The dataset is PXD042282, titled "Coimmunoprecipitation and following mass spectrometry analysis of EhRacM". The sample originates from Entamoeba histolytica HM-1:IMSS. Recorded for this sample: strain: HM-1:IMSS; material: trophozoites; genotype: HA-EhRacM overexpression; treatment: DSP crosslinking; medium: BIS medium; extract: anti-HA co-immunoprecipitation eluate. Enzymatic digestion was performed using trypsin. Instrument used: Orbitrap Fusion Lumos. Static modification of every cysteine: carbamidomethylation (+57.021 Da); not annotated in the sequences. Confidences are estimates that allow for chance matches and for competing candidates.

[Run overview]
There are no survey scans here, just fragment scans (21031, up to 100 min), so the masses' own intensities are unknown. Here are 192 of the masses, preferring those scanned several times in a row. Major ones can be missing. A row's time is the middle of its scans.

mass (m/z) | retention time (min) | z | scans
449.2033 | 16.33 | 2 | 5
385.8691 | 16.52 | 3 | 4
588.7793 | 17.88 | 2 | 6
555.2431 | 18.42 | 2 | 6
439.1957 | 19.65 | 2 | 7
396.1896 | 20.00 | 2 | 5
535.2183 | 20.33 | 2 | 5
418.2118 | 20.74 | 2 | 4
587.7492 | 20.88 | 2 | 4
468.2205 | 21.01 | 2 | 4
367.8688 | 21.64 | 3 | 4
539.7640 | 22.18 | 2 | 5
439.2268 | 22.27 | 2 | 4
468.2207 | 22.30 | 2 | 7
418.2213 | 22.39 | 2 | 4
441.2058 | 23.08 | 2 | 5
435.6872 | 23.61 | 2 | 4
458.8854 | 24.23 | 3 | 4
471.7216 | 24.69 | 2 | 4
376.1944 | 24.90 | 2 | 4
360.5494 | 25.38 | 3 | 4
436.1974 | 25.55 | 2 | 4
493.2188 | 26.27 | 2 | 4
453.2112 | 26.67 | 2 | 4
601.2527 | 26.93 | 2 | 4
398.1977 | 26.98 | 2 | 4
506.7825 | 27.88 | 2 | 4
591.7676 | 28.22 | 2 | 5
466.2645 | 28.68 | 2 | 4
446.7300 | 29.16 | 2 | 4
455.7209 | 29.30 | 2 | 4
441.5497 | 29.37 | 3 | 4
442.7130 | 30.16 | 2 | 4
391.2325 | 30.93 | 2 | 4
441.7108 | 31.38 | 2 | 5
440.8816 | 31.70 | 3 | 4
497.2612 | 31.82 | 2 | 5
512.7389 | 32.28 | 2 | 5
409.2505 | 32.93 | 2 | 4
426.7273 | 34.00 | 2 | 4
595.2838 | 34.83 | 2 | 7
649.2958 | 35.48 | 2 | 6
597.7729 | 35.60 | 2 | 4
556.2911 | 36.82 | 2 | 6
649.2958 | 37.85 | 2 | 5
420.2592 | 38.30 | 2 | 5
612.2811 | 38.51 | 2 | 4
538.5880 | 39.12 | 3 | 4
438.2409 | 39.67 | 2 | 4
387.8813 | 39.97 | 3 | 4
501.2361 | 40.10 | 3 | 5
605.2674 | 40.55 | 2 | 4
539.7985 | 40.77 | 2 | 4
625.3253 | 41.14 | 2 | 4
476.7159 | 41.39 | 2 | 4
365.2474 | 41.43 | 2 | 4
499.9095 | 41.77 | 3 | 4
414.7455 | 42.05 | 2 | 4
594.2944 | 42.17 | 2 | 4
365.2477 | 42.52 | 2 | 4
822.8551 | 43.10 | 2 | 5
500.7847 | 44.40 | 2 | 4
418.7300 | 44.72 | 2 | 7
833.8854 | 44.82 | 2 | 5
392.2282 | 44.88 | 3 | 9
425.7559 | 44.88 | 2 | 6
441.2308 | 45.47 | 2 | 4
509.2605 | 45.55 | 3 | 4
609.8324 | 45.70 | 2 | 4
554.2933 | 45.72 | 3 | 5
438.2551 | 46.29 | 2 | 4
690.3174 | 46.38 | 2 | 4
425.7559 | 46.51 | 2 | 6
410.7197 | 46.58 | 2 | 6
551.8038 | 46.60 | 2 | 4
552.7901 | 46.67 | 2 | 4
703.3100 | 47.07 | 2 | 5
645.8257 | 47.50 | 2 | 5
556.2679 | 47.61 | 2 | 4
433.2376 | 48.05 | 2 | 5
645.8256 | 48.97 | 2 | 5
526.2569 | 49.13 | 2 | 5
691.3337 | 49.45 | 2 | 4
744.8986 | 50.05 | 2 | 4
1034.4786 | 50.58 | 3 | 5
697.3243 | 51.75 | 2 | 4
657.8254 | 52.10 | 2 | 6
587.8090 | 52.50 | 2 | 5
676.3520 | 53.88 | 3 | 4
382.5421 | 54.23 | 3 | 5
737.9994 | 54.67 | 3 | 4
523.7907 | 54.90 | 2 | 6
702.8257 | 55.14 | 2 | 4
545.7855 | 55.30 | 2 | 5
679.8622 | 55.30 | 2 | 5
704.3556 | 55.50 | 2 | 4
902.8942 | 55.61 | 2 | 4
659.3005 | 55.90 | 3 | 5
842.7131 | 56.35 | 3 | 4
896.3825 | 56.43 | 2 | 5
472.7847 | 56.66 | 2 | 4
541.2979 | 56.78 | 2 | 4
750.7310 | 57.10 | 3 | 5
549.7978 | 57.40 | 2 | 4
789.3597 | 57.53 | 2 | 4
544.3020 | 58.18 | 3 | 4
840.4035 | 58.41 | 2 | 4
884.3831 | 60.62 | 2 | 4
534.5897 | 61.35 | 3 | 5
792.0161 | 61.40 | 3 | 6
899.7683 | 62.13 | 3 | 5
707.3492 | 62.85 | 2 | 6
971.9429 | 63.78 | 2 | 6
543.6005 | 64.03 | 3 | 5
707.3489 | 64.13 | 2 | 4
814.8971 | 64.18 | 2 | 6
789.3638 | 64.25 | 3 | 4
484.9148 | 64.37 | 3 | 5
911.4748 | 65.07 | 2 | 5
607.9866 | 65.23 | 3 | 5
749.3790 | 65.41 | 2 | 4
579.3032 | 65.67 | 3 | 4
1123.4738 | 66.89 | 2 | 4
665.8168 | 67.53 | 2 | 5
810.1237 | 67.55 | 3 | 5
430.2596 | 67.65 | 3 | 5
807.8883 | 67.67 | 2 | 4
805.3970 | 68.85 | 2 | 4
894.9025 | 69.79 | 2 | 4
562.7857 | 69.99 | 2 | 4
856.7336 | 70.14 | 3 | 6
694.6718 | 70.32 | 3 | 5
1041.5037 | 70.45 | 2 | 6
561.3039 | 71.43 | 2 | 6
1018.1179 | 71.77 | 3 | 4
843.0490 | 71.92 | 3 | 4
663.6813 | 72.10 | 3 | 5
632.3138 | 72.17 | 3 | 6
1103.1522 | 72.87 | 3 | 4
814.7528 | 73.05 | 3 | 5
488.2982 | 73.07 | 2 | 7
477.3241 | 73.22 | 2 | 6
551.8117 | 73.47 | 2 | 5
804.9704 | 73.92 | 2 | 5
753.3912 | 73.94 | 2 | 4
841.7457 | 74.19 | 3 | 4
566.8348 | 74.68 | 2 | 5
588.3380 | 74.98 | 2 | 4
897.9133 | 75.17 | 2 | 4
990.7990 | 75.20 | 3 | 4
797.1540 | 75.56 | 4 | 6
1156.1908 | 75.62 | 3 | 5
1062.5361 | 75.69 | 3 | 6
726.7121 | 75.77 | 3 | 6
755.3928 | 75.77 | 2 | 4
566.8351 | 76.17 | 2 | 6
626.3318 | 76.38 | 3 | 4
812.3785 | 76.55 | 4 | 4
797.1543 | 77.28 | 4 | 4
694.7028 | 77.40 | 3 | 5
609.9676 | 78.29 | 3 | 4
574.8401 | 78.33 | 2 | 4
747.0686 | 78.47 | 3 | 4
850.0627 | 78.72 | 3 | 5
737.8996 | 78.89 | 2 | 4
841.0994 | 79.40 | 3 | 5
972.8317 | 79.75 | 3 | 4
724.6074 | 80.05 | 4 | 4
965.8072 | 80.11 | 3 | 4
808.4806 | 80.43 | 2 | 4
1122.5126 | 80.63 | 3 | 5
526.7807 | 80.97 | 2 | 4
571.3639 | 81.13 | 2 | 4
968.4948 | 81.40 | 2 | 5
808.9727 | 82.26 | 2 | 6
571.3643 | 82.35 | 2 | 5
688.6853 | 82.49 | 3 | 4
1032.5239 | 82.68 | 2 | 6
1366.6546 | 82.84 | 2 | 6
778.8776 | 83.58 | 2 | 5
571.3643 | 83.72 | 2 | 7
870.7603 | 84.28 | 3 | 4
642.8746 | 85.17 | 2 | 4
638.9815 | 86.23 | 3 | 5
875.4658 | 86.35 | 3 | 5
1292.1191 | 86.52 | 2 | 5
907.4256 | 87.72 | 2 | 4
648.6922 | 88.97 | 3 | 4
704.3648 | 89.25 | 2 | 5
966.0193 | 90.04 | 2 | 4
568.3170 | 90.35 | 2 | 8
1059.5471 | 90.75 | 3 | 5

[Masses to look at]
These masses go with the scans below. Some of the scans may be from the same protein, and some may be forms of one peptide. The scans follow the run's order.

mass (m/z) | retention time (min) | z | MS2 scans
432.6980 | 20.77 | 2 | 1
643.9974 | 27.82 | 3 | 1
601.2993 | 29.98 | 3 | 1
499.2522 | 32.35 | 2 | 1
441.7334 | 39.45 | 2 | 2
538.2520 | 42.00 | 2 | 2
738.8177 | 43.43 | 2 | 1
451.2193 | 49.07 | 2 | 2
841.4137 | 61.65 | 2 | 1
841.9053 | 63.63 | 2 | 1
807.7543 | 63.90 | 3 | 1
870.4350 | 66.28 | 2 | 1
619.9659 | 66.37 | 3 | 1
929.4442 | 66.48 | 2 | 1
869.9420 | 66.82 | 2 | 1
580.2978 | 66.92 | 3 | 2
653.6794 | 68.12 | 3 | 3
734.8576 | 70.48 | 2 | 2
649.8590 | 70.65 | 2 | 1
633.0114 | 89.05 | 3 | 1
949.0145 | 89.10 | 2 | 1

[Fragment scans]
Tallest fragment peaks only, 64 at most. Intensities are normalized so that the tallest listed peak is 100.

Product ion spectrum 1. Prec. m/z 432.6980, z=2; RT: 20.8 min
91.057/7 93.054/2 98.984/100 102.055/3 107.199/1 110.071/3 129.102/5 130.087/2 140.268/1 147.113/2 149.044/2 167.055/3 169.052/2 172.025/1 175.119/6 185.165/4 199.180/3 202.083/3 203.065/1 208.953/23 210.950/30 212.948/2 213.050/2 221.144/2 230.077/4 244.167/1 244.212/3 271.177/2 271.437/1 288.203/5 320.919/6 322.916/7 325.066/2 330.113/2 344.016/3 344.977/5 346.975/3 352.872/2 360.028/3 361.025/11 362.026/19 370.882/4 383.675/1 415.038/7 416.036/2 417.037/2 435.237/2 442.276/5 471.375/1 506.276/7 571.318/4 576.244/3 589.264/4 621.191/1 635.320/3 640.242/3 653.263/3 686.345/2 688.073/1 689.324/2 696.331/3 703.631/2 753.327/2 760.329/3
Assigned peaks: 175.119 y1 +R, 288.203 y2 +I, 435.237 y3 +M[Oxidation], 506.276 y4 +A, 635.320 y5 +E, 230.077 b2 +ND, 271.177 y2-17, 442.276 y4-64, 571.318 y5-64, 686.345 y6-64, 213.050 b2-17, 202.083 a2, 102.055 Imm-E
Hits:
#1 NDEAM[Oxidation]IR (0.90)

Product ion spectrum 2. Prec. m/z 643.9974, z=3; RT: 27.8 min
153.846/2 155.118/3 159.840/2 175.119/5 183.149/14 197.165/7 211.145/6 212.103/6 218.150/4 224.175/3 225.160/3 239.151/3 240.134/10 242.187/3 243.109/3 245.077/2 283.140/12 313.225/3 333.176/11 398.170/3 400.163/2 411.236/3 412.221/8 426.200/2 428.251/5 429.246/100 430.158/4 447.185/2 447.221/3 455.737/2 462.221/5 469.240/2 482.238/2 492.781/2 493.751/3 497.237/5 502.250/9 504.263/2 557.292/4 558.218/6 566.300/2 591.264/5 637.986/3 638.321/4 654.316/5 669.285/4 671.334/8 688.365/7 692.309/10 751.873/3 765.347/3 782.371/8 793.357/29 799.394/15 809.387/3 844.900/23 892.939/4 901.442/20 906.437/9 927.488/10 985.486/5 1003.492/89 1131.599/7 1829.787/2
Assigned peaks: 333.176 y3 +GEK, 462.221 y4 +E, 591.264 y5 +E, 692.309 y6 +T, 793.357 y7 +T, 906.437 y8 +I, 1003.492 y9 +P, 502.250 y9^2+, 1131.599 y10 +K, 566.300 y10^2+, 751.873 y13^2+ +ENQ, 809.387 y14^2+ +D, 844.900 y15^2+ +A, 901.442 y16^2+ +L, 242.187 b2 +KL, 313.225 b3 +A, 428.251 b4 +D, 557.292 b5 +E, 671.334 b6 +N, 799.394 b7 +Q, 927.488 b8 +K, 985.486 y9-18, 892.939 y16-17^2+, 224.175 b2-18, 225.160 b2-17, 654.316 b6-17, 782.371 b7-17, 455.737 b8-17^2+, 504.263 b9-17^2+, 637.986 parent-18^3+, 638.321 parent-17^3+, 183.149 PI-28 internal, 211.145 PI internal, 243.109 NQ internal, 245.077 DE internal, 430.158 ADEN internal
Hits:
#1 KLADENQKPITTEEGEK (0.99)

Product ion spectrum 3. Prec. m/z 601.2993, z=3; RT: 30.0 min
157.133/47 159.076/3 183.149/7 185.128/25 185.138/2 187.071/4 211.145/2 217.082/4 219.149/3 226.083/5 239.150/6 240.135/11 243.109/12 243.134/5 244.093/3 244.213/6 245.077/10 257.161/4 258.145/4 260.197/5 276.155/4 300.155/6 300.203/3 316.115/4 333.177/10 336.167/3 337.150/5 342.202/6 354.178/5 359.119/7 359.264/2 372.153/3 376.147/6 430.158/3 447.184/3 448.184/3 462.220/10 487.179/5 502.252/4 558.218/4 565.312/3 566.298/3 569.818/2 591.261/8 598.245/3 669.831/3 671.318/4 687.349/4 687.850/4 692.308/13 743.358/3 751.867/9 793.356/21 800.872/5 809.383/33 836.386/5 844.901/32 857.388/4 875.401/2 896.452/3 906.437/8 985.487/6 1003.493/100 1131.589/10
Against scan 2, this peptide measures about 128.09 Da lighter. Shared peaks include scan 2's y8, y9, y9^2+, y10, y10^2+, y13^2+, y14^2+ and y15^2+. Moved by the same mass: scan 2's b3 to 185.128 (b2 here), b4 to 300.155 (b3 here).
Assigned peaks: 276.155 y2 +EK, 333.177 y3 +G, 462.220 y4 +E, 591.261 y5 +E, 692.308 y6 +T, 793.356 y7 +T, 906.437 y8 +I, 1003.493 y9 +P, 502.252 y9^2+, 1131.589 y10 +K, 566.298 y10^2+, 687.349 y12^2+ +NQ, 751.867 y13^2+ +E, 809.383 y14^2+ +D, 844.901 y15^2+ +A, 185.128 b2 +LA, 300.155 b3 +D, 896.452 b8, 258.145 y2-18, 985.487 y9-18, 743.358 y13-17^2+, 800.872 y14-17^2+, 836.386 y15-17^2+, 157.133 a2, 159.076 AD-28 internal, 183.149 PI-28 internal, 187.071 AD internal, 211.145 PI internal, 217.082 DE-28 internal, 226.083 EN-18 internal, 243.109 NQ internal, 244.093 EN internal, 245.077 DE internal, 257.161 QK internal, 316.115 ADE internal, 359.119 DEN internal, 372.153 ENQ internal, 430.158 ADEN internal, 487.179 DENQ internal, 687.850 y12^2+ M+1
Hits:
#1 LADENQKPITTEEGEK (0.99)

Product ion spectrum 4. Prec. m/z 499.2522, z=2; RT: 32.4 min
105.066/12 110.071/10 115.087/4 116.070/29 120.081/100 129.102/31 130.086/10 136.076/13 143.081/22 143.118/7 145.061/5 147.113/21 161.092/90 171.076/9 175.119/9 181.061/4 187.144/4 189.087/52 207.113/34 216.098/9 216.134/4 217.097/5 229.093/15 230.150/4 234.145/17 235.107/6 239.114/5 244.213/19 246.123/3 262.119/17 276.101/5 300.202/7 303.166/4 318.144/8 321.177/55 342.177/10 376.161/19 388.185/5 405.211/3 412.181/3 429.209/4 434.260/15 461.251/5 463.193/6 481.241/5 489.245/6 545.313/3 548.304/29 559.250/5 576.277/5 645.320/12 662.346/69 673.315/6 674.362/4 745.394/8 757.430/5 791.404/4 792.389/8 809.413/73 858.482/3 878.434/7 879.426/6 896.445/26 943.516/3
Assigned peaks: 147.113 y1 +K, 234.145 y2 +S, 321.177 y3 +S, 434.260 y4 +I, 548.304 y5 +N, 662.346 y6 +N, 809.413 y7 +F, 405.211 y7^2+, 896.445 y8 +S, 189.087 b2 +TS, 129.102 y1-18, 130.086 y1-17, 216.134 y2-18, 303.166 y3-18, 645.320 y6-17, 791.404 y7-18, 792.389 y7-17, 878.434 y8-18, 879.426 y8-17, 171.076 b2-18, 318.144 b3-18, 161.092 a2, 207.113 SF-28 internal, 217.097 SF-18 internal, 229.093 NN internal, 235.107 SF internal, 262.119 FN internal, 342.177 NNI internal, 376.161 FNN internal, 429.209 NNIS internal, 463.193 SFNN internal, 489.245 FNNI internal, 120.081 Imm-F
Hits:
#1 TSFNNISSK (0.99)

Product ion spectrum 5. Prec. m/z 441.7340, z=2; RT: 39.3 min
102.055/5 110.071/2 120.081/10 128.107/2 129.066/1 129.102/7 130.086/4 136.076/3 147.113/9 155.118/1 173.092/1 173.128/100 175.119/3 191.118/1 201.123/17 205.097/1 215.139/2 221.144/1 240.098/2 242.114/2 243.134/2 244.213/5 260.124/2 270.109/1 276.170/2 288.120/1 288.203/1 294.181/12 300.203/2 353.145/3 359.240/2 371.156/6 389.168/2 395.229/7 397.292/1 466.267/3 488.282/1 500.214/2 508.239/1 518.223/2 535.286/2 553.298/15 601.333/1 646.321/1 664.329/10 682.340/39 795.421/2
Assigned peaks: 147.113 y1 +K, 294.181 y2 +F, 395.229 y3 +T, 466.267 y4 +A, 553.298 y5 +S, 682.340 y6 +E, 795.421 y7 +L, 201.123 b2 +SL, 129.102 y1-18, 130.086 y1-17, 276.170 y2-18, 535.286 y5-18, 664.329 y6-18, 173.128 a2, 173.092 AT internal, 215.139 LE-28 internal, 242.114 SAT-18 internal, 243.134 LE internal, 260.124 SAT internal, 270.109 ESA-18 internal, 288.120 ESA internal, 389.168 ESAT internal, 102.055 Imm-E, 120.081 Imm-F
Hits:
#1 SLESATFK (0.99)

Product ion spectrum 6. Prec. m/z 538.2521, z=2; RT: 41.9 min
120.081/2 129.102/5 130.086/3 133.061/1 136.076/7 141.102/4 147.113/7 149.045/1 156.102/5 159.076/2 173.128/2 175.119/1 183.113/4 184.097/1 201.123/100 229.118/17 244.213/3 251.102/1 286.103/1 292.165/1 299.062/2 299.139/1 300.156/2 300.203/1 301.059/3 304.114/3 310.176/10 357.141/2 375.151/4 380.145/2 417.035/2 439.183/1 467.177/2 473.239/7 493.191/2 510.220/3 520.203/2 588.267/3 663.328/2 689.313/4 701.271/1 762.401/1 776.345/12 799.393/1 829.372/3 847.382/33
Assigned peaks: 147.113 y1 +K, 310.176 y2 +Y, 473.239 y3 +Y, 588.267 y4 +D, 689.313 y5 +T, 776.345 y6 +S, 847.382 y7 +A, 229.118 b2 +DI, 300.156 b3 +A, 129.102 y1-18, 130.086 y1-17, 292.165 y2-18, 829.372 y7-18, 201.123 a2, 159.076 AS internal, 286.103 STD-18 internal, 304.114 STD internal, 375.151 ASTD internal, 380.145 TDY internal, 467.177 STDY internal, 136.076 Imm-Y
Hits:
#1 DIASTDYYK (0.99)

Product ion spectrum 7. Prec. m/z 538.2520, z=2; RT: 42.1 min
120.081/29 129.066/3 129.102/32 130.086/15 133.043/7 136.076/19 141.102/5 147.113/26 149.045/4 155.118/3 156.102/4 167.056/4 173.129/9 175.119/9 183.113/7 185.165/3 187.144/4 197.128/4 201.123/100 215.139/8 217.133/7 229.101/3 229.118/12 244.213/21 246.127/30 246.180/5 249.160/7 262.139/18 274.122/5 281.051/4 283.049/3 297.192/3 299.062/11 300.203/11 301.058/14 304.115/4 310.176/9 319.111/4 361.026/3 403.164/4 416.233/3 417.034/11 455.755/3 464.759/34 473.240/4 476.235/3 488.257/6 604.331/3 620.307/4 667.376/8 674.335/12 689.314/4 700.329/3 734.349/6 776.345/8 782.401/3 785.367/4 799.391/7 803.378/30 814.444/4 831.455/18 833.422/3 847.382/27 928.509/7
Same precursor as scan 6 and at about the same time. Recurring here: scan 6's b2, y1, y2, y3, y5, y6 and y7.
Assigned peaks: 147.113 y1 +K, 310.176 y2 +Y, 473.240 y3 +Y, 689.314 y5 +TD, 776.345 y6 +S, 847.382 y7 +A, 229.118 b2 +DI, 129.102 y1-18, 130.086 y1-17, 201.123 a2, 304.115 STD internal, 136.076 Imm-Y
Hits:
#1 DIASTDYYK (0.99)
Further peaks fit a co-eluting peptide: FPGGIKVDDK, 2+, precursor 538.29. Ions: 262.139 y2, 476.235 y4, 604.331 y5, 814.444 b8, 831.455 y8, 928.509 y9

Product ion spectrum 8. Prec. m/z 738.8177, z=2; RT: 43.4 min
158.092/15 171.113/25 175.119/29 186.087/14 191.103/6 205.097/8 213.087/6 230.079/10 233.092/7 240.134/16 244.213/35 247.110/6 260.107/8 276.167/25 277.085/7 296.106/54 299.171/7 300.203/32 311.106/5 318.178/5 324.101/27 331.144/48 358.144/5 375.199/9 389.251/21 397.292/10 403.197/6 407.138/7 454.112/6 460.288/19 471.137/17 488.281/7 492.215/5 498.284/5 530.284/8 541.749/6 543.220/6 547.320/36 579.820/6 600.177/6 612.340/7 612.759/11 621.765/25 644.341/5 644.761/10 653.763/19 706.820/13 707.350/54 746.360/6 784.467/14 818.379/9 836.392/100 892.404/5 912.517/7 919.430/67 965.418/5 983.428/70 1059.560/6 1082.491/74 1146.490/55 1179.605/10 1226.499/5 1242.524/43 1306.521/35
Assigned peaks: 175.119 y1 +R, 276.167 y2 +T, 389.251 y3 +L, 460.288 y4 +A, 547.320 y5 +S, 707.350 y6 +C, 836.392 y7 +E, 983.428 y8 +M[Oxidation], 492.215 y8^2+, 1146.490 y9 +Y, 1306.521 y10 +C, 653.763 y10^2+, 171.113 b2 +AV, 331.144 b3 +C, 158.092 y1-17, 818.379 y7-18, 919.430 y8-64, 965.418 y8-18, 1082.491 y9-64, 1242.524 y10-64, 621.765 y10-64^2+, 644.761 y10-18^2+, 706.820 parent-64^2+, 260.107 VC internal, 277.085 M[Oxidation]E internal, 296.106 CY-28 internal, 311.106 YM[Oxidation] internal, 324.101 CY internal, 471.137 CYM[Oxidation] internal, 600.177 CYM[Oxidation]E internal
Hits:
#1 AVCYM[Oxidation]ECSALTR (0.99)

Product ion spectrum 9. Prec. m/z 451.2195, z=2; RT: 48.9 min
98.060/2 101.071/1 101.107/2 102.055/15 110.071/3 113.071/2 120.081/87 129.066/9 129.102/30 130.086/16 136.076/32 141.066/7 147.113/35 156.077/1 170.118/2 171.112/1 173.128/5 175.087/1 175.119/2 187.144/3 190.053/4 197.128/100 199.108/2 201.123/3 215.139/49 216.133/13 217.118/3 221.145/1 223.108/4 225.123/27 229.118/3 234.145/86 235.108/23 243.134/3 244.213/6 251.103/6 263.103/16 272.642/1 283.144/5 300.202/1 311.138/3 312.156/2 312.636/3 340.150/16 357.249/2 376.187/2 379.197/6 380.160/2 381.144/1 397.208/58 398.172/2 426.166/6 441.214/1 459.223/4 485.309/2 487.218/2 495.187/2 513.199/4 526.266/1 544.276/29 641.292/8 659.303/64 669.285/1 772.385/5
Assigned peaks: 147.113 y1 +K, 234.145 y2 +S, 397.208 y3 +Y, 544.276 y4 +F, 272.642 y4^2+, 659.303 y5 +D, 772.385 y6 +L, 243.134 b2 +EL, 129.102 y1-18, 130.086 y1-17, 216.133 y2-18, 217.118 y2-17, 379.197 y3-18, 526.266 y4-18, 641.292 y5-18, 225.123 b2-18, 340.150 b3-18, 487.218 b4-18, 102.055 a1, 215.139 a2, 201.123 LD-28 internal, 223.108 YS-28 internal, 229.118 LD internal, 235.108 DF-28 internal, 251.103 YS internal, 263.103 DF internal, 283.144 FY-28 internal, 311.138 FY internal, 376.187 LDF internal, 380.160 FYS-18 internal, 398.172 FYS internal, 426.166 DFY internal, 513.199 DFYS internal, 101.107 Imm-K, 120.081 Imm-F, 136.076 Imm-Y
Hits:
#1 ELDFYSK (0.99)

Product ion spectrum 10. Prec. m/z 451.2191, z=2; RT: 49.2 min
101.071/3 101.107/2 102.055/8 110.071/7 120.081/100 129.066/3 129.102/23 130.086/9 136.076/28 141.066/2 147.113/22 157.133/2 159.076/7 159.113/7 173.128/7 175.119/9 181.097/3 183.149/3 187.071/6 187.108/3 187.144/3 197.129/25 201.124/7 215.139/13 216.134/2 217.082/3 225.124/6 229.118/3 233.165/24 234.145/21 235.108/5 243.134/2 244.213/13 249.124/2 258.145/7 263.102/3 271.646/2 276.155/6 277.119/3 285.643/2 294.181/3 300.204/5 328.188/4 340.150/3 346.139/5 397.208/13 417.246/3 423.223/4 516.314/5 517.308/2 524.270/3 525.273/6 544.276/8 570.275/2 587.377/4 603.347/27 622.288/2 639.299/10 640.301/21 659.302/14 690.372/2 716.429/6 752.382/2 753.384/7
Same precursor as scan 9 and at about the same time. Recurring here: scan 9's b2, y1, y2, y3, y4 and y5.
Assigned peaks: 147.113 y1 +K, 234.145 y2 +S, 397.208 y3 +Y, 544.276 y4 +F, 659.302 y5 +D, 243.134 b2 +EL, 129.102 y1-18, 130.086 y1-17, 216.134 y2-18, 225.124 b2-18, 340.150 b3-18, 102.055 a1, 215.139 a2, 201.124 LD-28 internal, 229.118 LD internal, 235.108 DF-28 internal, 263.102 DF internal, 101.107 Imm-K, 120.081 Imm-F, 136.076 Imm-Y
Hits:
#1 ELDFYSK (0.99)

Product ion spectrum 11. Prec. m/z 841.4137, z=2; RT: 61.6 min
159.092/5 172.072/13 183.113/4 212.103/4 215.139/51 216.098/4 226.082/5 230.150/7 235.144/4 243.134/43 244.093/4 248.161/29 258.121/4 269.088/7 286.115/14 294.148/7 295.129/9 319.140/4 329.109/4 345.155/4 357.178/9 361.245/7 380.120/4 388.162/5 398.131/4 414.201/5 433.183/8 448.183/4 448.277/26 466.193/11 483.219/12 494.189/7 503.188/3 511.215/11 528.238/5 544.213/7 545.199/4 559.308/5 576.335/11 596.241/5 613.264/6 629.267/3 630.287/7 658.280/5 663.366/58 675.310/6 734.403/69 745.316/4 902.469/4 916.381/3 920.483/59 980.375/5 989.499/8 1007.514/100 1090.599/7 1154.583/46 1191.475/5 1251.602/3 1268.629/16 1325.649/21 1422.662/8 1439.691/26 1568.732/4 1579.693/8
Assigned peaks: 248.161 y2 +TK, 361.245 y3 +I, 448.277 y4 +S, 576.335 y5 +Q, 663.366 y6 +S, 734.403 y7 +A, 920.483 y8 +W, 1007.514 y9 +S, 1154.583 y10 +F, 1268.629 y11 +N, 1325.649 y12 +G, 1439.691 y13 +N, 1568.732 y14 +E, 243.134 b2 +LE, 357.178 b3 +N, 414.201 b4 +G, 528.238 b5 +N, 675.310 b6 +F, 230.150 y2-18, 559.308 y5-17, 902.469 y8-18, 989.499 y9-18, 1251.602 y11-17, 1422.662 y13-17, 511.215 b5-17, 658.280 b6-17, 745.316 b7-17, 215.139 a2, 172.072 NG internal, 216.098 SQ internal, 226.082 EN-18 internal, 244.093 EN internal, 286.115 NGN internal, 319.140 GNF internal, 345.155 SWA internal, 433.183 NGNF internal, 159.092 Imm-W
Hits:
#1 LENGNFSWASQSITK (0.99)

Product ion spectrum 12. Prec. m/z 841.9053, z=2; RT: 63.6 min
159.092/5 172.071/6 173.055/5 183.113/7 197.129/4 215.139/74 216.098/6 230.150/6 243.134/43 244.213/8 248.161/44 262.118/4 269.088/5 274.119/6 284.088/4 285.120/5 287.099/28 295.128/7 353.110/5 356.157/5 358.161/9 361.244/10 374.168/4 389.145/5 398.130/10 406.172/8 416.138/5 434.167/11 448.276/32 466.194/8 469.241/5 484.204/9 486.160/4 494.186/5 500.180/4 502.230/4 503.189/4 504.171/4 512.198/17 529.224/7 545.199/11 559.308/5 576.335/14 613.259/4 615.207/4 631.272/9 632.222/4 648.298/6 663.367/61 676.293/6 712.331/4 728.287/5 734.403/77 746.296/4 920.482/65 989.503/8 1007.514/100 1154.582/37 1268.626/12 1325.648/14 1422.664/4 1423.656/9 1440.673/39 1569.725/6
Against scan 11, this peptide measures about 0.98 Da heavier. Shared peaks include scan 11's y5, y6, y7, y8, y9, y10, y11 and y12. Moved by the same mass: that scan's b3 to 358.161, b5 to 529.224, b6 to 676.293, y13 to 1440.673, y14 to 1569.725.
Assigned peaks: 248.161 y2 +TK, 361.244 y3 +I, 448.276 y4 +S, 576.335 y5 +Q, 663.367 y6 +S, 734.403 y7 +A, 920.482 y8 +W, 1007.514 y9 +S, 1154.582 y10 +F, 1268.626 y11 +N, 1325.648 y12 +G, 1440.673 y13 +N[Deamidated], 1569.725 y14 +E, 243.134 b2 +LE, 358.161 b3 +N[Deamidated], 529.224 b5 +GN, 676.293 b6 +F, 230.150 y2-18, 559.308 y5-17, 989.503 y9-18, 1422.664 y13-18, 1423.656 y13-17, 712.331 y13-17^2+, 512.198 b5-17, 746.296 b7-17, 215.139 a2, 648.298 a6, 172.071 GN internal, 173.055 N[Deamidated]G internal, 216.098 SQ internal, 262.118 NF internal, 274.119 SW internal, 287.099 N[Deamidated]GN internal, 374.168 ASQS internal, 406.172 GNFS internal, 416.138 EN[Deamidated]GN internal, 434.167 N[Deamidated]GNF internal, 159.092 Imm-W
Hits:
#1 LEN[Deamidated]GNFSWASQSITK (0.99)

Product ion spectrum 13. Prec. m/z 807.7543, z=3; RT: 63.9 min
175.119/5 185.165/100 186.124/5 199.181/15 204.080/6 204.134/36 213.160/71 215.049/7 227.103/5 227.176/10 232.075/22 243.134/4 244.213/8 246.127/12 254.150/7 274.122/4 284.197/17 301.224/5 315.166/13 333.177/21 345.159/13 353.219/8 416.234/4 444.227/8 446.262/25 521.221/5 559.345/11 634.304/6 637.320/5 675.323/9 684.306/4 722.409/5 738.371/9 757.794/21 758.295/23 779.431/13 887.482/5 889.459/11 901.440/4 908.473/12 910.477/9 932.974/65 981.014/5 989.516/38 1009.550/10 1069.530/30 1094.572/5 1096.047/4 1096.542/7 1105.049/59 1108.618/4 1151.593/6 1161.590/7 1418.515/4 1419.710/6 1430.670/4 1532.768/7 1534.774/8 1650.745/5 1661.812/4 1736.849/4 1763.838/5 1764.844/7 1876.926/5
Assigned peaks: 204.134 y2 +GK, 333.177 y3 +E, 446.262 y4 +L, 559.345 y5 +I, 722.409 y6 +Y, 779.431 y7 +G, 908.473 y8 +E, 1094.572 y10 +SV, 1151.593 y11 +G, 1534.774 y15, 889.459 y17^2+ +SR, 932.974 y18^2+ +S, 989.516 y19^2+ +I, 1069.530 y20^2+ +C, 1105.049 y21^2+ +A, 1161.590 y22^2+ +L, 213.160 b2 +VL, 284.197 b3 +A, 444.227 b4 +C, 887.482 b8, 186.124 y2-18, 315.166 y3-18, 1419.710 y14-18, 1096.047 y21-18^2+, 1096.542 y21-17^2+, 185.165 a2, 416.234 a4, 199.181 IL-28 internal, 204.080 AC-28 internal, 227.176 IL internal, 232.075 AC internal, 243.134 LE internal, 246.127 CI-28 internal, 274.122 CI internal, 345.159 LAC internal
Hits:
#1 VLACISSRPGQTGSVEGYILEGK (0.99)

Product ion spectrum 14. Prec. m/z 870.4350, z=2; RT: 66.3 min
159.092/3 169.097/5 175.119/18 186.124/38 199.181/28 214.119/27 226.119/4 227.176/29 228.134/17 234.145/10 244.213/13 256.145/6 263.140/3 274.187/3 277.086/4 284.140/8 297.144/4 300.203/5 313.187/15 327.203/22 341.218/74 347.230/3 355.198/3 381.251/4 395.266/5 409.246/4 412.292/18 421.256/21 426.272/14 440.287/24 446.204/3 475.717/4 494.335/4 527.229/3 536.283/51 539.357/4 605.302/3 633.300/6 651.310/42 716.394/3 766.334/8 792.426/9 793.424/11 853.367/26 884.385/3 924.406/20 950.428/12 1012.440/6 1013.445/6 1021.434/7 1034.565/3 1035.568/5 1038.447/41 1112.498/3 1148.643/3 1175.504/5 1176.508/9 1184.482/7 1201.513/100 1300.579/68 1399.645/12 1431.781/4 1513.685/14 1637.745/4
Assigned peaks: 175.119 y1 +R, 274.187 y2 +V, 421.256 y3 +F, 536.283 y4 +D, 651.310 y5 +N[Deamidated], 766.334 y6 +D, 853.367 y7 +S, 924.406 y8 +A, 1038.447 y9 +N, 1201.513 y10 +Y, 1300.579 y11 +V, 1399.645 y12 +V, 1513.685 y13 +N, 227.176 b2 +IL, 341.218 b3 +N, 440.287 b4 +V, 539.357 b5 +V, 633.300 y5-18, 1184.482 y10-17, 199.181 a2, 412.292 a4, 186.124 NV-28 internal, 214.119 NV internal, 228.134 LN internal, 263.140 VY internal, 313.187 NVV internal, 327.203 LNV internal, 426.272 LNVV internal
Hits:
#1 ILNVVYNASDN[Deamidated]DFVR (0.99)

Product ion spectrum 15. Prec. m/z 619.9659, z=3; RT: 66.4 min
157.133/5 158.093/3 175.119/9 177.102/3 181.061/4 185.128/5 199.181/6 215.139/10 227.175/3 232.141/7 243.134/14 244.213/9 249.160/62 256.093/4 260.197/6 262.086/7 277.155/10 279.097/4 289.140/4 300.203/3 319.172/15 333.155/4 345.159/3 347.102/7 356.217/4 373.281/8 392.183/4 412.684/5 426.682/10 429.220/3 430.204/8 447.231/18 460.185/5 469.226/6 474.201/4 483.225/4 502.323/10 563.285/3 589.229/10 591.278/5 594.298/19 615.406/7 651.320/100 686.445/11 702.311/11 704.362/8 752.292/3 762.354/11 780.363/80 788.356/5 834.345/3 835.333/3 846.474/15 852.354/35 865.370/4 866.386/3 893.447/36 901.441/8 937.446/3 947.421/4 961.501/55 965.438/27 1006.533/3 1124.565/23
Assigned peaks: 175.119 y1 +R, 232.141 y2 +G, 319.172 y3 +S, 447.231 y4 +Q, 594.298 y5 +F, 651.320 y6 +G, 780.363 y7 +E, 893.447 y8 +L, 1006.533 y9 +L, 262.086 b2 +NM[Oxidation], 852.354 b7, 426.682 b7^2+, 965.438 b8 +L, 483.225 b8^2+, 158.093 y1-17, 429.220 y4-18, 430.204 y4-17, 289.140 y5-17^2+, 762.354 y7-18, 788.356 b7-64, 834.345 b7-18, 835.333 b7-17, 901.441 b8-64, 947.421 b8-18, 937.446 a8, 157.133 AL-28 internal, 185.128 AL internal, 199.181 LL-28 internal, 215.139 LE-28 internal, 227.175 LL internal, 243.134 LE internal, 333.155 GFQ internal, 356.217 LLE internal
Hits:
#1 NM[Oxidation]KFDEALLEGFQSGR (0.99)
Further peaks fit a co-eluting peptide: IYDCAIELIK, 2+, precursor 619.33. Ions: 260.197 y2, 277.155 b2, 373.281 y3, 392.183 b3, 502.323 y4, 615.406 y5, 686.445 y6, 846.474 y7, 865.370 b7, 961.501 y8, 1124.565 y9

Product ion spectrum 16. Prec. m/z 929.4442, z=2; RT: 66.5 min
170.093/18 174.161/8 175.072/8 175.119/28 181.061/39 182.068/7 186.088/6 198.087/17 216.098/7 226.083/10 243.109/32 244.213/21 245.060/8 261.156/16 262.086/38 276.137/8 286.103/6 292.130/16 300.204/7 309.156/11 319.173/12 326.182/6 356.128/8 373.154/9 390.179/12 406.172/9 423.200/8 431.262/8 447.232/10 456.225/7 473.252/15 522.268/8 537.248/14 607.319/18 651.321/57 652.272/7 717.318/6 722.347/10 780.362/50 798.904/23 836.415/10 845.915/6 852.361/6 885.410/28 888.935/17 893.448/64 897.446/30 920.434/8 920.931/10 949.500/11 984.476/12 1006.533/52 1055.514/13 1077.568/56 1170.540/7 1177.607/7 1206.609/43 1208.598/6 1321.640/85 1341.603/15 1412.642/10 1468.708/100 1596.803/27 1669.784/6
The same neutral mass as scan 15, at another charge and at about the same time. Recurring here: scan 15's b7, y1, y3, y4, y6, y7, y8 and y9.
Assigned peaks: 175.119 y1 +R, 319.173 y3 +SG, 447.232 y4 +Q, 651.321 y6 +GF, 780.362 y7 +E, 893.448 y8 +L, 1006.533 y9 +L, 1077.568 y10 +A, 1206.609 y11 +E, 1321.640 y12 +D, 1468.708 y13 +F, 1596.803 y14 +K, 798.904 y14^2+, 262.086 b2 +NM[Oxidation], 390.179 b3 +K, 537.248 b4 +F, 652.272 b5 +D, 852.361 b7 +EA, 198.087 b2-64, 245.060 b2-17, 326.182 b3-64, 373.154 b3-17, 473.252 b4-64, 717.318 b6-64, 897.446 parent-64^2+, 920.434 parent-18^2+, 920.931 parent-17^2+, 216.098 QS internal, 276.137 M[Oxidation]K internal
Hits:
#1 NM[Oxidation]KFDEALLEGFQSGR (0.99)
Further peaks fit a co-eluting peptide: SSEGAAAAM[Oxidation]SHTGSLAGNDAVYDAVFDR, 3+, precursor 929.42. Ions: 175.072 b2, 607.319 y5, 722.347 y6, 885.410 y7, 984.476 y8, 1055.514 y9, 1170.540 y10, 1341.603 y12, 1412.642 y13, 1669.784 y16

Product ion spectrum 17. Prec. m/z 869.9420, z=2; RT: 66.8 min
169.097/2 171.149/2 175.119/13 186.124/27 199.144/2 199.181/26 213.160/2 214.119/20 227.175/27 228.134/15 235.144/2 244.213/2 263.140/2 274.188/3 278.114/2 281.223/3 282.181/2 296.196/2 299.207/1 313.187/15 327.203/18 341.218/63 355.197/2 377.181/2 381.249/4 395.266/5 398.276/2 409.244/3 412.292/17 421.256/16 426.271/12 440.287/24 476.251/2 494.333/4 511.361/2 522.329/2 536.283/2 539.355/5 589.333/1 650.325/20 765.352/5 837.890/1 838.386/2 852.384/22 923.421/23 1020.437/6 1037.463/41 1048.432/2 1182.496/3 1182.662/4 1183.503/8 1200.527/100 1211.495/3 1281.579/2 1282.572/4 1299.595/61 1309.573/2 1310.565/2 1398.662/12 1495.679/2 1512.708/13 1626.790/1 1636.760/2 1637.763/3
Against scan 14, the neutral mass is about 0.99 Da lighter. Shared peaks include scan 14's b2, b3, b4, b5, y1, y2, y3 and y4. Shifted by that mass: that scan's y5 to 650.325, y6 to 765.352, y7 to 852.384, y8 to 923.421, y9 to 1037.463.
Assigned peaks: 175.119 y1 +R, 274.188 y2 +V, 421.256 y3 +F, 536.283 y4 +D, 650.325 y5 +N, 765.352 y6 +D, 852.384 y7 +S, 923.421 y8 +A, 1037.463 y9 +N, 1200.527 y10 +Y, 1299.595 y11 +V, 1398.662 y12 +V, 1512.708 y13 +N, 227.175 b2 +IL, 341.218 b3 +N, 440.287 b4 +V, 539.355 b5 +V, 1020.437 y9-17, 1183.503 y10-17, 1281.579 y11-18, 1282.572 y11-17, 1495.679 y13-17, 522.329 b5-17, 199.181 a2, 412.292 a4, 511.361 a5, 171.149 VV-28 internal, 186.124 NV-28 internal, 199.144 VV internal, 214.119 NV internal, 228.134 LN internal, 235.144 VY-28 internal, 263.140 VY internal, 278.114 YN internal, 313.187 NVV internal, 327.203 LNV internal, 377.181 VYN internal, 426.271 LNVV internal, 476.251 NVVY internal
Hits:
#1 ILNVVYNASDNDFVR (0.99)

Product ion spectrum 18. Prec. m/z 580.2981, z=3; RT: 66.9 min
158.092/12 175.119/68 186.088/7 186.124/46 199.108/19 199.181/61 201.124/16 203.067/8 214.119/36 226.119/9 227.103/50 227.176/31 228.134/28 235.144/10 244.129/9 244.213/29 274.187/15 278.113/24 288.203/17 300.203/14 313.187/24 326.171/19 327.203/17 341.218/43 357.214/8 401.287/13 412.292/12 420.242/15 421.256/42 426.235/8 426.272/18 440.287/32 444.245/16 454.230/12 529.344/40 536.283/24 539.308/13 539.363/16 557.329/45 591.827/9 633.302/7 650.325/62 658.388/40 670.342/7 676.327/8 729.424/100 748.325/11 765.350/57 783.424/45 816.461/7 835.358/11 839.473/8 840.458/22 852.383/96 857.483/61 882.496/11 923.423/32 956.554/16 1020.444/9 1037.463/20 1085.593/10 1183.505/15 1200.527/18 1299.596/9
The same neutral mass as scan 17, in a different charge state and at about the same time. The peaks in common include scan 17's y4, y5, y6, y7, y8, y9, y10 and y11.
Assigned peaks: 175.119 y1 +R, 274.187 y2 +V, 421.256 y3 +F, 536.283 y4 +D, 650.325 y5 +N, 765.350 y6 +D, 852.383 y7 +S, 923.423 y8 +A, 1037.463 y9 +N, 1200.527 y10 +Y, 1299.596 y11 +V, 227.176 b2 +IL, 341.218 b3 +N, 440.287 b4 +V, 816.461 b7 +VYN, 158.092 y1-17, 633.302 y5-17, 748.325 y6-17, 835.358 y7-17, 1020.444 y9-17, 1183.505 y10-17, 199.181 a2, 412.292 a4, 186.088 NA internal, 186.124 NV-28 internal, 203.067 SD internal, 214.119 NV internal, 228.134 LN internal, 278.113 YN internal, 313.187 NVV internal, 327.203 LNV internal, 426.272 LNVV internal
Hits:
#1 ILNVVYNASDNDFVR (0.99)
Further peaks fit a co-eluting peptide: DKTVIPEVQAEQLLR, 3+, precursor 580.33. Ions: 244.129 b2, 288.203 y2, 401.287 y3, 444.245 b4, 529.344 y4, 557.329 b5, 658.388 y5, 729.424 y6, 783.424 b7, 857.483 y7, 882.496 b8, 956.554 y8, 1085.593 y9

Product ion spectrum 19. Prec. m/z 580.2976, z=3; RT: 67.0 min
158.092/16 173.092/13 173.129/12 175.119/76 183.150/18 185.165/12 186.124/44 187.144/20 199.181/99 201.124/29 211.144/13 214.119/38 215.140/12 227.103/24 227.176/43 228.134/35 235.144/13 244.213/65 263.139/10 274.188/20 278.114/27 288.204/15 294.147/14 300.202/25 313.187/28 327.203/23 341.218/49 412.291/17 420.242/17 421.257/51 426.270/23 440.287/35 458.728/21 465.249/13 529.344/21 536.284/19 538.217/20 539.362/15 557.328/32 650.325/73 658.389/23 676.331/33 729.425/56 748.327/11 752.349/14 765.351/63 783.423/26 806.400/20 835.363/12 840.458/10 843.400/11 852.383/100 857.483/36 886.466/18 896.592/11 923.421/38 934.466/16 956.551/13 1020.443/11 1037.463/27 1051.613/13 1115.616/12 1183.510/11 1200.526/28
The same precursor as scan 18 and at about the same time. The peaks in common include that scan's y3, y4, y5, y6, y7, y8, y9 and y10.
Assigned peaks: 175.119 y1 +R, 274.188 y2 +V, 421.257 y3 +F, 536.284 y4 +D, 650.325 y5 +N, 765.351 y6 +D, 852.383 y7 +S, 923.421 y8 +A, 1037.463 y9 +N, 1200.526 y10 +Y, 227.176 b2 +IL, 341.218 b3 +N, 440.287 b4 +V, 158.092 y1-17, 748.327 y6-17, 835.363 y7-17, 1020.443 y9-17, 1183.510 y10-17, 199.181 a2, 412.291 a4, 186.124 NV-28 internal, 214.119 NV internal, 228.134 LN internal, 235.144 VY-28 internal, 263.139 VY internal, 278.114 YN internal, 313.187 NVV internal, 327.203 LNV internal, 426.270 LNVV internal
Hits:
#1 ILNVVYNASDNDFVR (0.99)
Further peaks fit a co-eluting peptide: DKTVIPEVQAEQLLR, 3+, precursor 580.33. Ions: 288.204 y2, 529.344 y4, 557.328 b5, 658.389 y5, 729.425 y6, 783.423 b7, 857.483 y7, 956.551 y8

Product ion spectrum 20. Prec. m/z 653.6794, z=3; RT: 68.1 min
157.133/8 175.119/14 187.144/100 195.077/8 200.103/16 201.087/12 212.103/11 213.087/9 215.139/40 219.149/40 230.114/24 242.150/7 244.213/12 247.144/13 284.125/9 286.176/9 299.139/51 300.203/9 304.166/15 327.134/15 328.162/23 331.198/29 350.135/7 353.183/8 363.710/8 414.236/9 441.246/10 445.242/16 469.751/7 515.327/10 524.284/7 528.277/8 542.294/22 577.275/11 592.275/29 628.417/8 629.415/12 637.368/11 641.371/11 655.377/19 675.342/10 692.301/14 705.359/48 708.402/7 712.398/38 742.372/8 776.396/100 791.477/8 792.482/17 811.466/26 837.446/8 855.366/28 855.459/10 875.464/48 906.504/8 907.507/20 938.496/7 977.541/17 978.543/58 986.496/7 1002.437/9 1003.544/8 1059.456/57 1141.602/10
Assigned peaks: 331.198 y3 +PSK, 445.242 y4 +N, 592.275 y5 +M[Oxidation], 705.359 y6 +L, 353.183 y6^2+, 776.396 y7 +A, 875.464 y8 +V, 215.139 b2 +TI, 286.176 b3 +A, 414.236 b4 +Q, 542.294 b5 +Q, 655.377 b6 +I, 855.459 b8 +AE, 528.277 y5-64, 712.398 y7-64, 811.466 y8-64, 986.496 y9-17, 524.284 b5-18, 637.368 b6-18, 708.402 b7-18, 938.496 b9-18, 187.144 a2, 200.103 AQ internal, 201.087 AE internal, 212.103 NP internal, 230.114 TQ internal, 242.150 QI internal, 328.162 AQQ internal, 441.246 IAQQ internal
Hits:
#1 TIAQQIAETQVALM[Oxidation]NPSK (0.99)
Further peaks fit a co-eluting peptide: YYADYLILNR, 2+, precursor 652.34. Ions: 175.119 y1, 327.134 b2, 515.327 y4, 628.417 y5, 791.477 y6, 906.504 y7, 977.541 y8

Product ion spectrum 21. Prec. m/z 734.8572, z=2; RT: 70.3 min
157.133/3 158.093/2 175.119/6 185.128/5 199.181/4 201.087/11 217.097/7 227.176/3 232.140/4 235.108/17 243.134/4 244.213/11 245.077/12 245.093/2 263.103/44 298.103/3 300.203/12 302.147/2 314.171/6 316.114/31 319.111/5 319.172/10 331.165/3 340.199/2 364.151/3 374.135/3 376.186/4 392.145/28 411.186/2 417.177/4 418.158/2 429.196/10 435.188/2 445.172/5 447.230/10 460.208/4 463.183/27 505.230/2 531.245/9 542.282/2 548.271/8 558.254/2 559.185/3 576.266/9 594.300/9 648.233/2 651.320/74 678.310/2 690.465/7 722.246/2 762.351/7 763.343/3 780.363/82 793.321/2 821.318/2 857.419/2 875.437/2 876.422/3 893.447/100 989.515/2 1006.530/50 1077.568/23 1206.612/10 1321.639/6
Compared with scan 16, the neutral mass is about 389.17 Da lighter. The peaks in common include scan 16's y4, y6, y7, y8, y9, y10, y11 and y12. Shifted by that mass: that scan's b5 to 263.103 (b2 here), b7 to 463.183 (b4 here).
Assigned peaks: 175.119 y1 +R, 232.140 y2 +G, 319.172 y3 +S, 447.230 y4 +Q, 594.300 y5 +F, 651.320 y6 +G, 780.363 y7 +E, 893.447 y8 +L, 1006.530 y9 +L, 1077.568 y10 +A, 1206.612 y11 +E, 1321.639 y12 +D, 263.103 b2 +FD, 392.145 b3 +E, 463.183 b4 +A, 576.266 b5 +L, 158.093 y1-17, 302.147 y3-17, 762.351 y7-18, 763.343 y7-17, 875.437 y8-18, 876.422 y8-17, 245.093 b2-18, 374.135 b3-18, 445.172 b4-18, 558.254 b5-18, 235.108 a2, 364.151 a3, 435.188 a4, 548.271 a5, 157.133 AL-28 internal, 185.128 AL internal, 199.181 LL-28 internal, 201.087 EA internal, 227.176 LL internal, 243.134 LE internal, 245.077 DE internal, 298.103 DEA-18 internal, 314.171 EAL internal, 316.114 DEA internal, 429.196 DEAL internal
Hits:
#1 FDEALLEGFQSGR (0.99)

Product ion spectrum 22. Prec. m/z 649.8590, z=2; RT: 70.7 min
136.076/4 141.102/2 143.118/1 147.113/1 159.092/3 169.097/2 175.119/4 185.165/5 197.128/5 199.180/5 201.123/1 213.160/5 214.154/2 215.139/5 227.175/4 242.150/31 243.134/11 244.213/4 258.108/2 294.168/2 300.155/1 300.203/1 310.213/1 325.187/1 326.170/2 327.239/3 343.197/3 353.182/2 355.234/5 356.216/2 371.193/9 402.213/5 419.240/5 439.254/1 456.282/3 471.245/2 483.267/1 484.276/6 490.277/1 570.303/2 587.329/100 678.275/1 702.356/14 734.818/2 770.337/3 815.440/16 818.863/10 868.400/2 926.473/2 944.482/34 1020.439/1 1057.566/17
Assigned peaks: 175.119 y1 +R, 419.240 y3 +PF, 490.277 y4 +A, 587.329 y5 +P, 702.356 y6 +D, 815.440 y7 +I, 944.482 y8 +E, 1057.566 y9 +I, 242.150 b3 +GAI, 355.234 b4 +I, 484.276 b5 +E, 402.213 y3-17, 570.303 y5-17, 926.473 y8-18, 214.154 a3, 327.239 a4, 456.282 a5, 141.102 PA-28 internal, 169.097 PA internal, 199.180 II-28 internal, 215.139 IE-28 internal, 227.175 II internal, 243.134 IE internal, 326.170 IDP internal, 356.216 IIE internal, 471.245 IEID internal
Hits:
#1 GAIIEIDPAPFR (0.99)

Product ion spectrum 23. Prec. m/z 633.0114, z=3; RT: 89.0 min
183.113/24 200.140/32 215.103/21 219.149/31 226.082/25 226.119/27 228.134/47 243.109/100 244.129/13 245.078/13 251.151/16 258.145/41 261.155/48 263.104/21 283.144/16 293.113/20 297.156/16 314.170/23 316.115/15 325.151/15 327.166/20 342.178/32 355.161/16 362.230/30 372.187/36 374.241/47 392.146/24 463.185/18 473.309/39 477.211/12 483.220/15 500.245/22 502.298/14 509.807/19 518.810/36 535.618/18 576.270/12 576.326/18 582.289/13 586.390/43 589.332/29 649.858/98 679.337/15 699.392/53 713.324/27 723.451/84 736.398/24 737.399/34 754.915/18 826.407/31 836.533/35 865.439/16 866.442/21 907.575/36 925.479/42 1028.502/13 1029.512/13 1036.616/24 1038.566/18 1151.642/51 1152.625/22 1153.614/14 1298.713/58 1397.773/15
Assigned peaks: 261.155 y2 +NK, 374.241 y3 +L, 473.309 y4 +V, 586.390 y5 +I, 723.451 y6 +H, 362.230 y6^2+, 836.533 y7 +I, 907.575 y8 +A, 1036.616 y9 +E, 518.810 y9^2+, 1151.642 y10 +D, 576.326 y10^2+, 1298.713 y11 +F, 649.858 y11^2+, 1397.773 y12 +V, 699.392 y12^2+, 258.145 b3 +SGL, 372.187 b4 +N, 500.245 b5 +Q, 244.129 y2-17, 509.807 y9-18^2+, 754.915 y13-17^2+, 355.161 b4-17, 483.220 b5-17, 582.289 b6-17, 200.140 LN-28 internal, 228.134 LN internal, 243.109 NQ internal, 245.078 DE internal, 251.151 IH internal, 263.104 FD internal, 314.170 EAI internal, 316.115 DEA internal, 342.178 NQV internal, 392.146 FDE internal, 463.185 FDEA internal
Hits:
#1 SGLNQVFDEAIHIVLNK (0.99)

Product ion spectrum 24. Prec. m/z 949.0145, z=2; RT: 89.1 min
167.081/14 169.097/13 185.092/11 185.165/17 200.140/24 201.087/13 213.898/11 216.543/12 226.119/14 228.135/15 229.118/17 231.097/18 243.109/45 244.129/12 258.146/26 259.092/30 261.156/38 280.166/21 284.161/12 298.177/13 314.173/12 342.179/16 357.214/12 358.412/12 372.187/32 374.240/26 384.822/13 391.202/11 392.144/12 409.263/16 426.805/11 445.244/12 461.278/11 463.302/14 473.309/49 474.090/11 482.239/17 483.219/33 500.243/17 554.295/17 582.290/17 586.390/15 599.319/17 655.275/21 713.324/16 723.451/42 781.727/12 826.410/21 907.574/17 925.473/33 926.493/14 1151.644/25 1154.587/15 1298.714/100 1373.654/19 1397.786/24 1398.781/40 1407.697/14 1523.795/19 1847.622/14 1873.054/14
Same neutral mass as scan 23, at another charge and at about the same time. Recurring here: scan 23's y3, y4, y5, y6, y8, y10, y11 and y12.
Assigned peaks: 261.156 y2 +NK, 374.240 y3 +L, 473.309 y4 +V, 586.390 y5 +I, 723.451 y6 +H, 907.574 y8 +AI, 1151.644 y10 +DE, 1298.714 y11 +F, 1397.786 y12 +V, 258.146 b3 +SGL, 372.187 b4 +N, 500.243 b5 +Q, 599.319 b6 +V, 1523.795 b14, 244.129 y2-17, 357.214 y3-17, 482.239 b5-18, 483.219 b5-17, 582.290 b6-17, 1407.697 b13-17, 200.140 LN-28 internal, 201.087 EA internal, 228.135 LN internal, 243.109 NQ internal, 314.173 EAI internal, 342.179 NQV internal, 392.144 FDE internal, 463.302 IHIV internal, 1398.781 y12 M+1
Hits:
#1 SGLNQVFDEAIHIVLNK (0.99)

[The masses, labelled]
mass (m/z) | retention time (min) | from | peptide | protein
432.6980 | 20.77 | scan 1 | NDEAM[Oxidation]IR | RACD
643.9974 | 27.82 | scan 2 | KLADENQKPITTEEGEK | RACD
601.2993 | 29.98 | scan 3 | LADENQKPITTEEGEK | RACD
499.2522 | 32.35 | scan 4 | TSFNNISSK | RACD
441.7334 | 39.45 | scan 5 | SLESATFK | 40S ribosomal protein S8 (C4M0Q2)
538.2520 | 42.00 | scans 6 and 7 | DIASTDYYK | 40S ribosomal protein S8 (C4M0Q2)
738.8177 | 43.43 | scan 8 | AVCYM[Oxidation]ECSALTR | a variant or close relative of RACD
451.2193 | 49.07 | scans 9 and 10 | ELDFYSK | 40S ribosomal protein S8 (C4M0Q2)
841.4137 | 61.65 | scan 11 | LENGNFSWASQSITK | 40S ribosomal protein S8 (C4M0Q2)
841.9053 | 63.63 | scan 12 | LEN[Deamidated]GNFSWASQSITK | 40S ribosomal protein S8 (C4M0Q2)
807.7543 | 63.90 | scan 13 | VLACISSRPGQTGSVEGYILEGK | 40S ribosomal protein S8 (C4M0Q2)
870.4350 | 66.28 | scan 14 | ILNVVYNASDN[Deamidated]DFVR | 40S ribosomal protein S8 (C4M0Q2)
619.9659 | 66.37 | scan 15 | NM[Oxidation]KFDEALLEGFQSGR | 40S ribosomal protein S8 (C4M0Q2)
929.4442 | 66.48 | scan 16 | NM[Oxidation]KFDEALLEGFQSGR | 40S ribosomal protein S8 (C4M0Q2)
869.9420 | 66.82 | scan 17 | ILNVVYNASDNDFVR | 40S ribosomal protein S8 (C4M0Q2)
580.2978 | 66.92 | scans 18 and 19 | ILNVVYNASDNDFVR | 40S ribosomal protein S8 (C4M0Q2)
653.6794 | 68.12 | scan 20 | TIAQQIAETQVALM[Oxidation]NPSK | 40S ribosomal protein S8 (C4M0Q2)
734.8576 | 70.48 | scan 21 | FDEALLEGFQSGR | 40S ribosomal protein S8 (C4M0Q2)
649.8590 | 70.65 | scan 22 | GAIIEIDPAPFR | 40S ribosomal protein S8 (C4M0Q2)
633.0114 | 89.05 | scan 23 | SGLNQVFDEAIHIVLNK | RACD
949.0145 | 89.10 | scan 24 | SGLNQVFDEAIHIVLNK | RACD

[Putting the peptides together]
- Scans 1, 2, 3, 4, 8, 23 and 24: 6 peptides of Rho-related protein racD (RACD, Q24817) or of its close relatives.
- Scans 5, 6, 7, 9, 10, 11, 12, 13, 14, 15, 16, 17, 18, 19, 20, 21 and 22: 10 peptides of 40S ribosomal protein S8 (EHI_009870, C4M0Q2). These scans cover residues 60-74, 78-92, 99-110, 120-136, 153-170 and 185-230 of its 237 residues.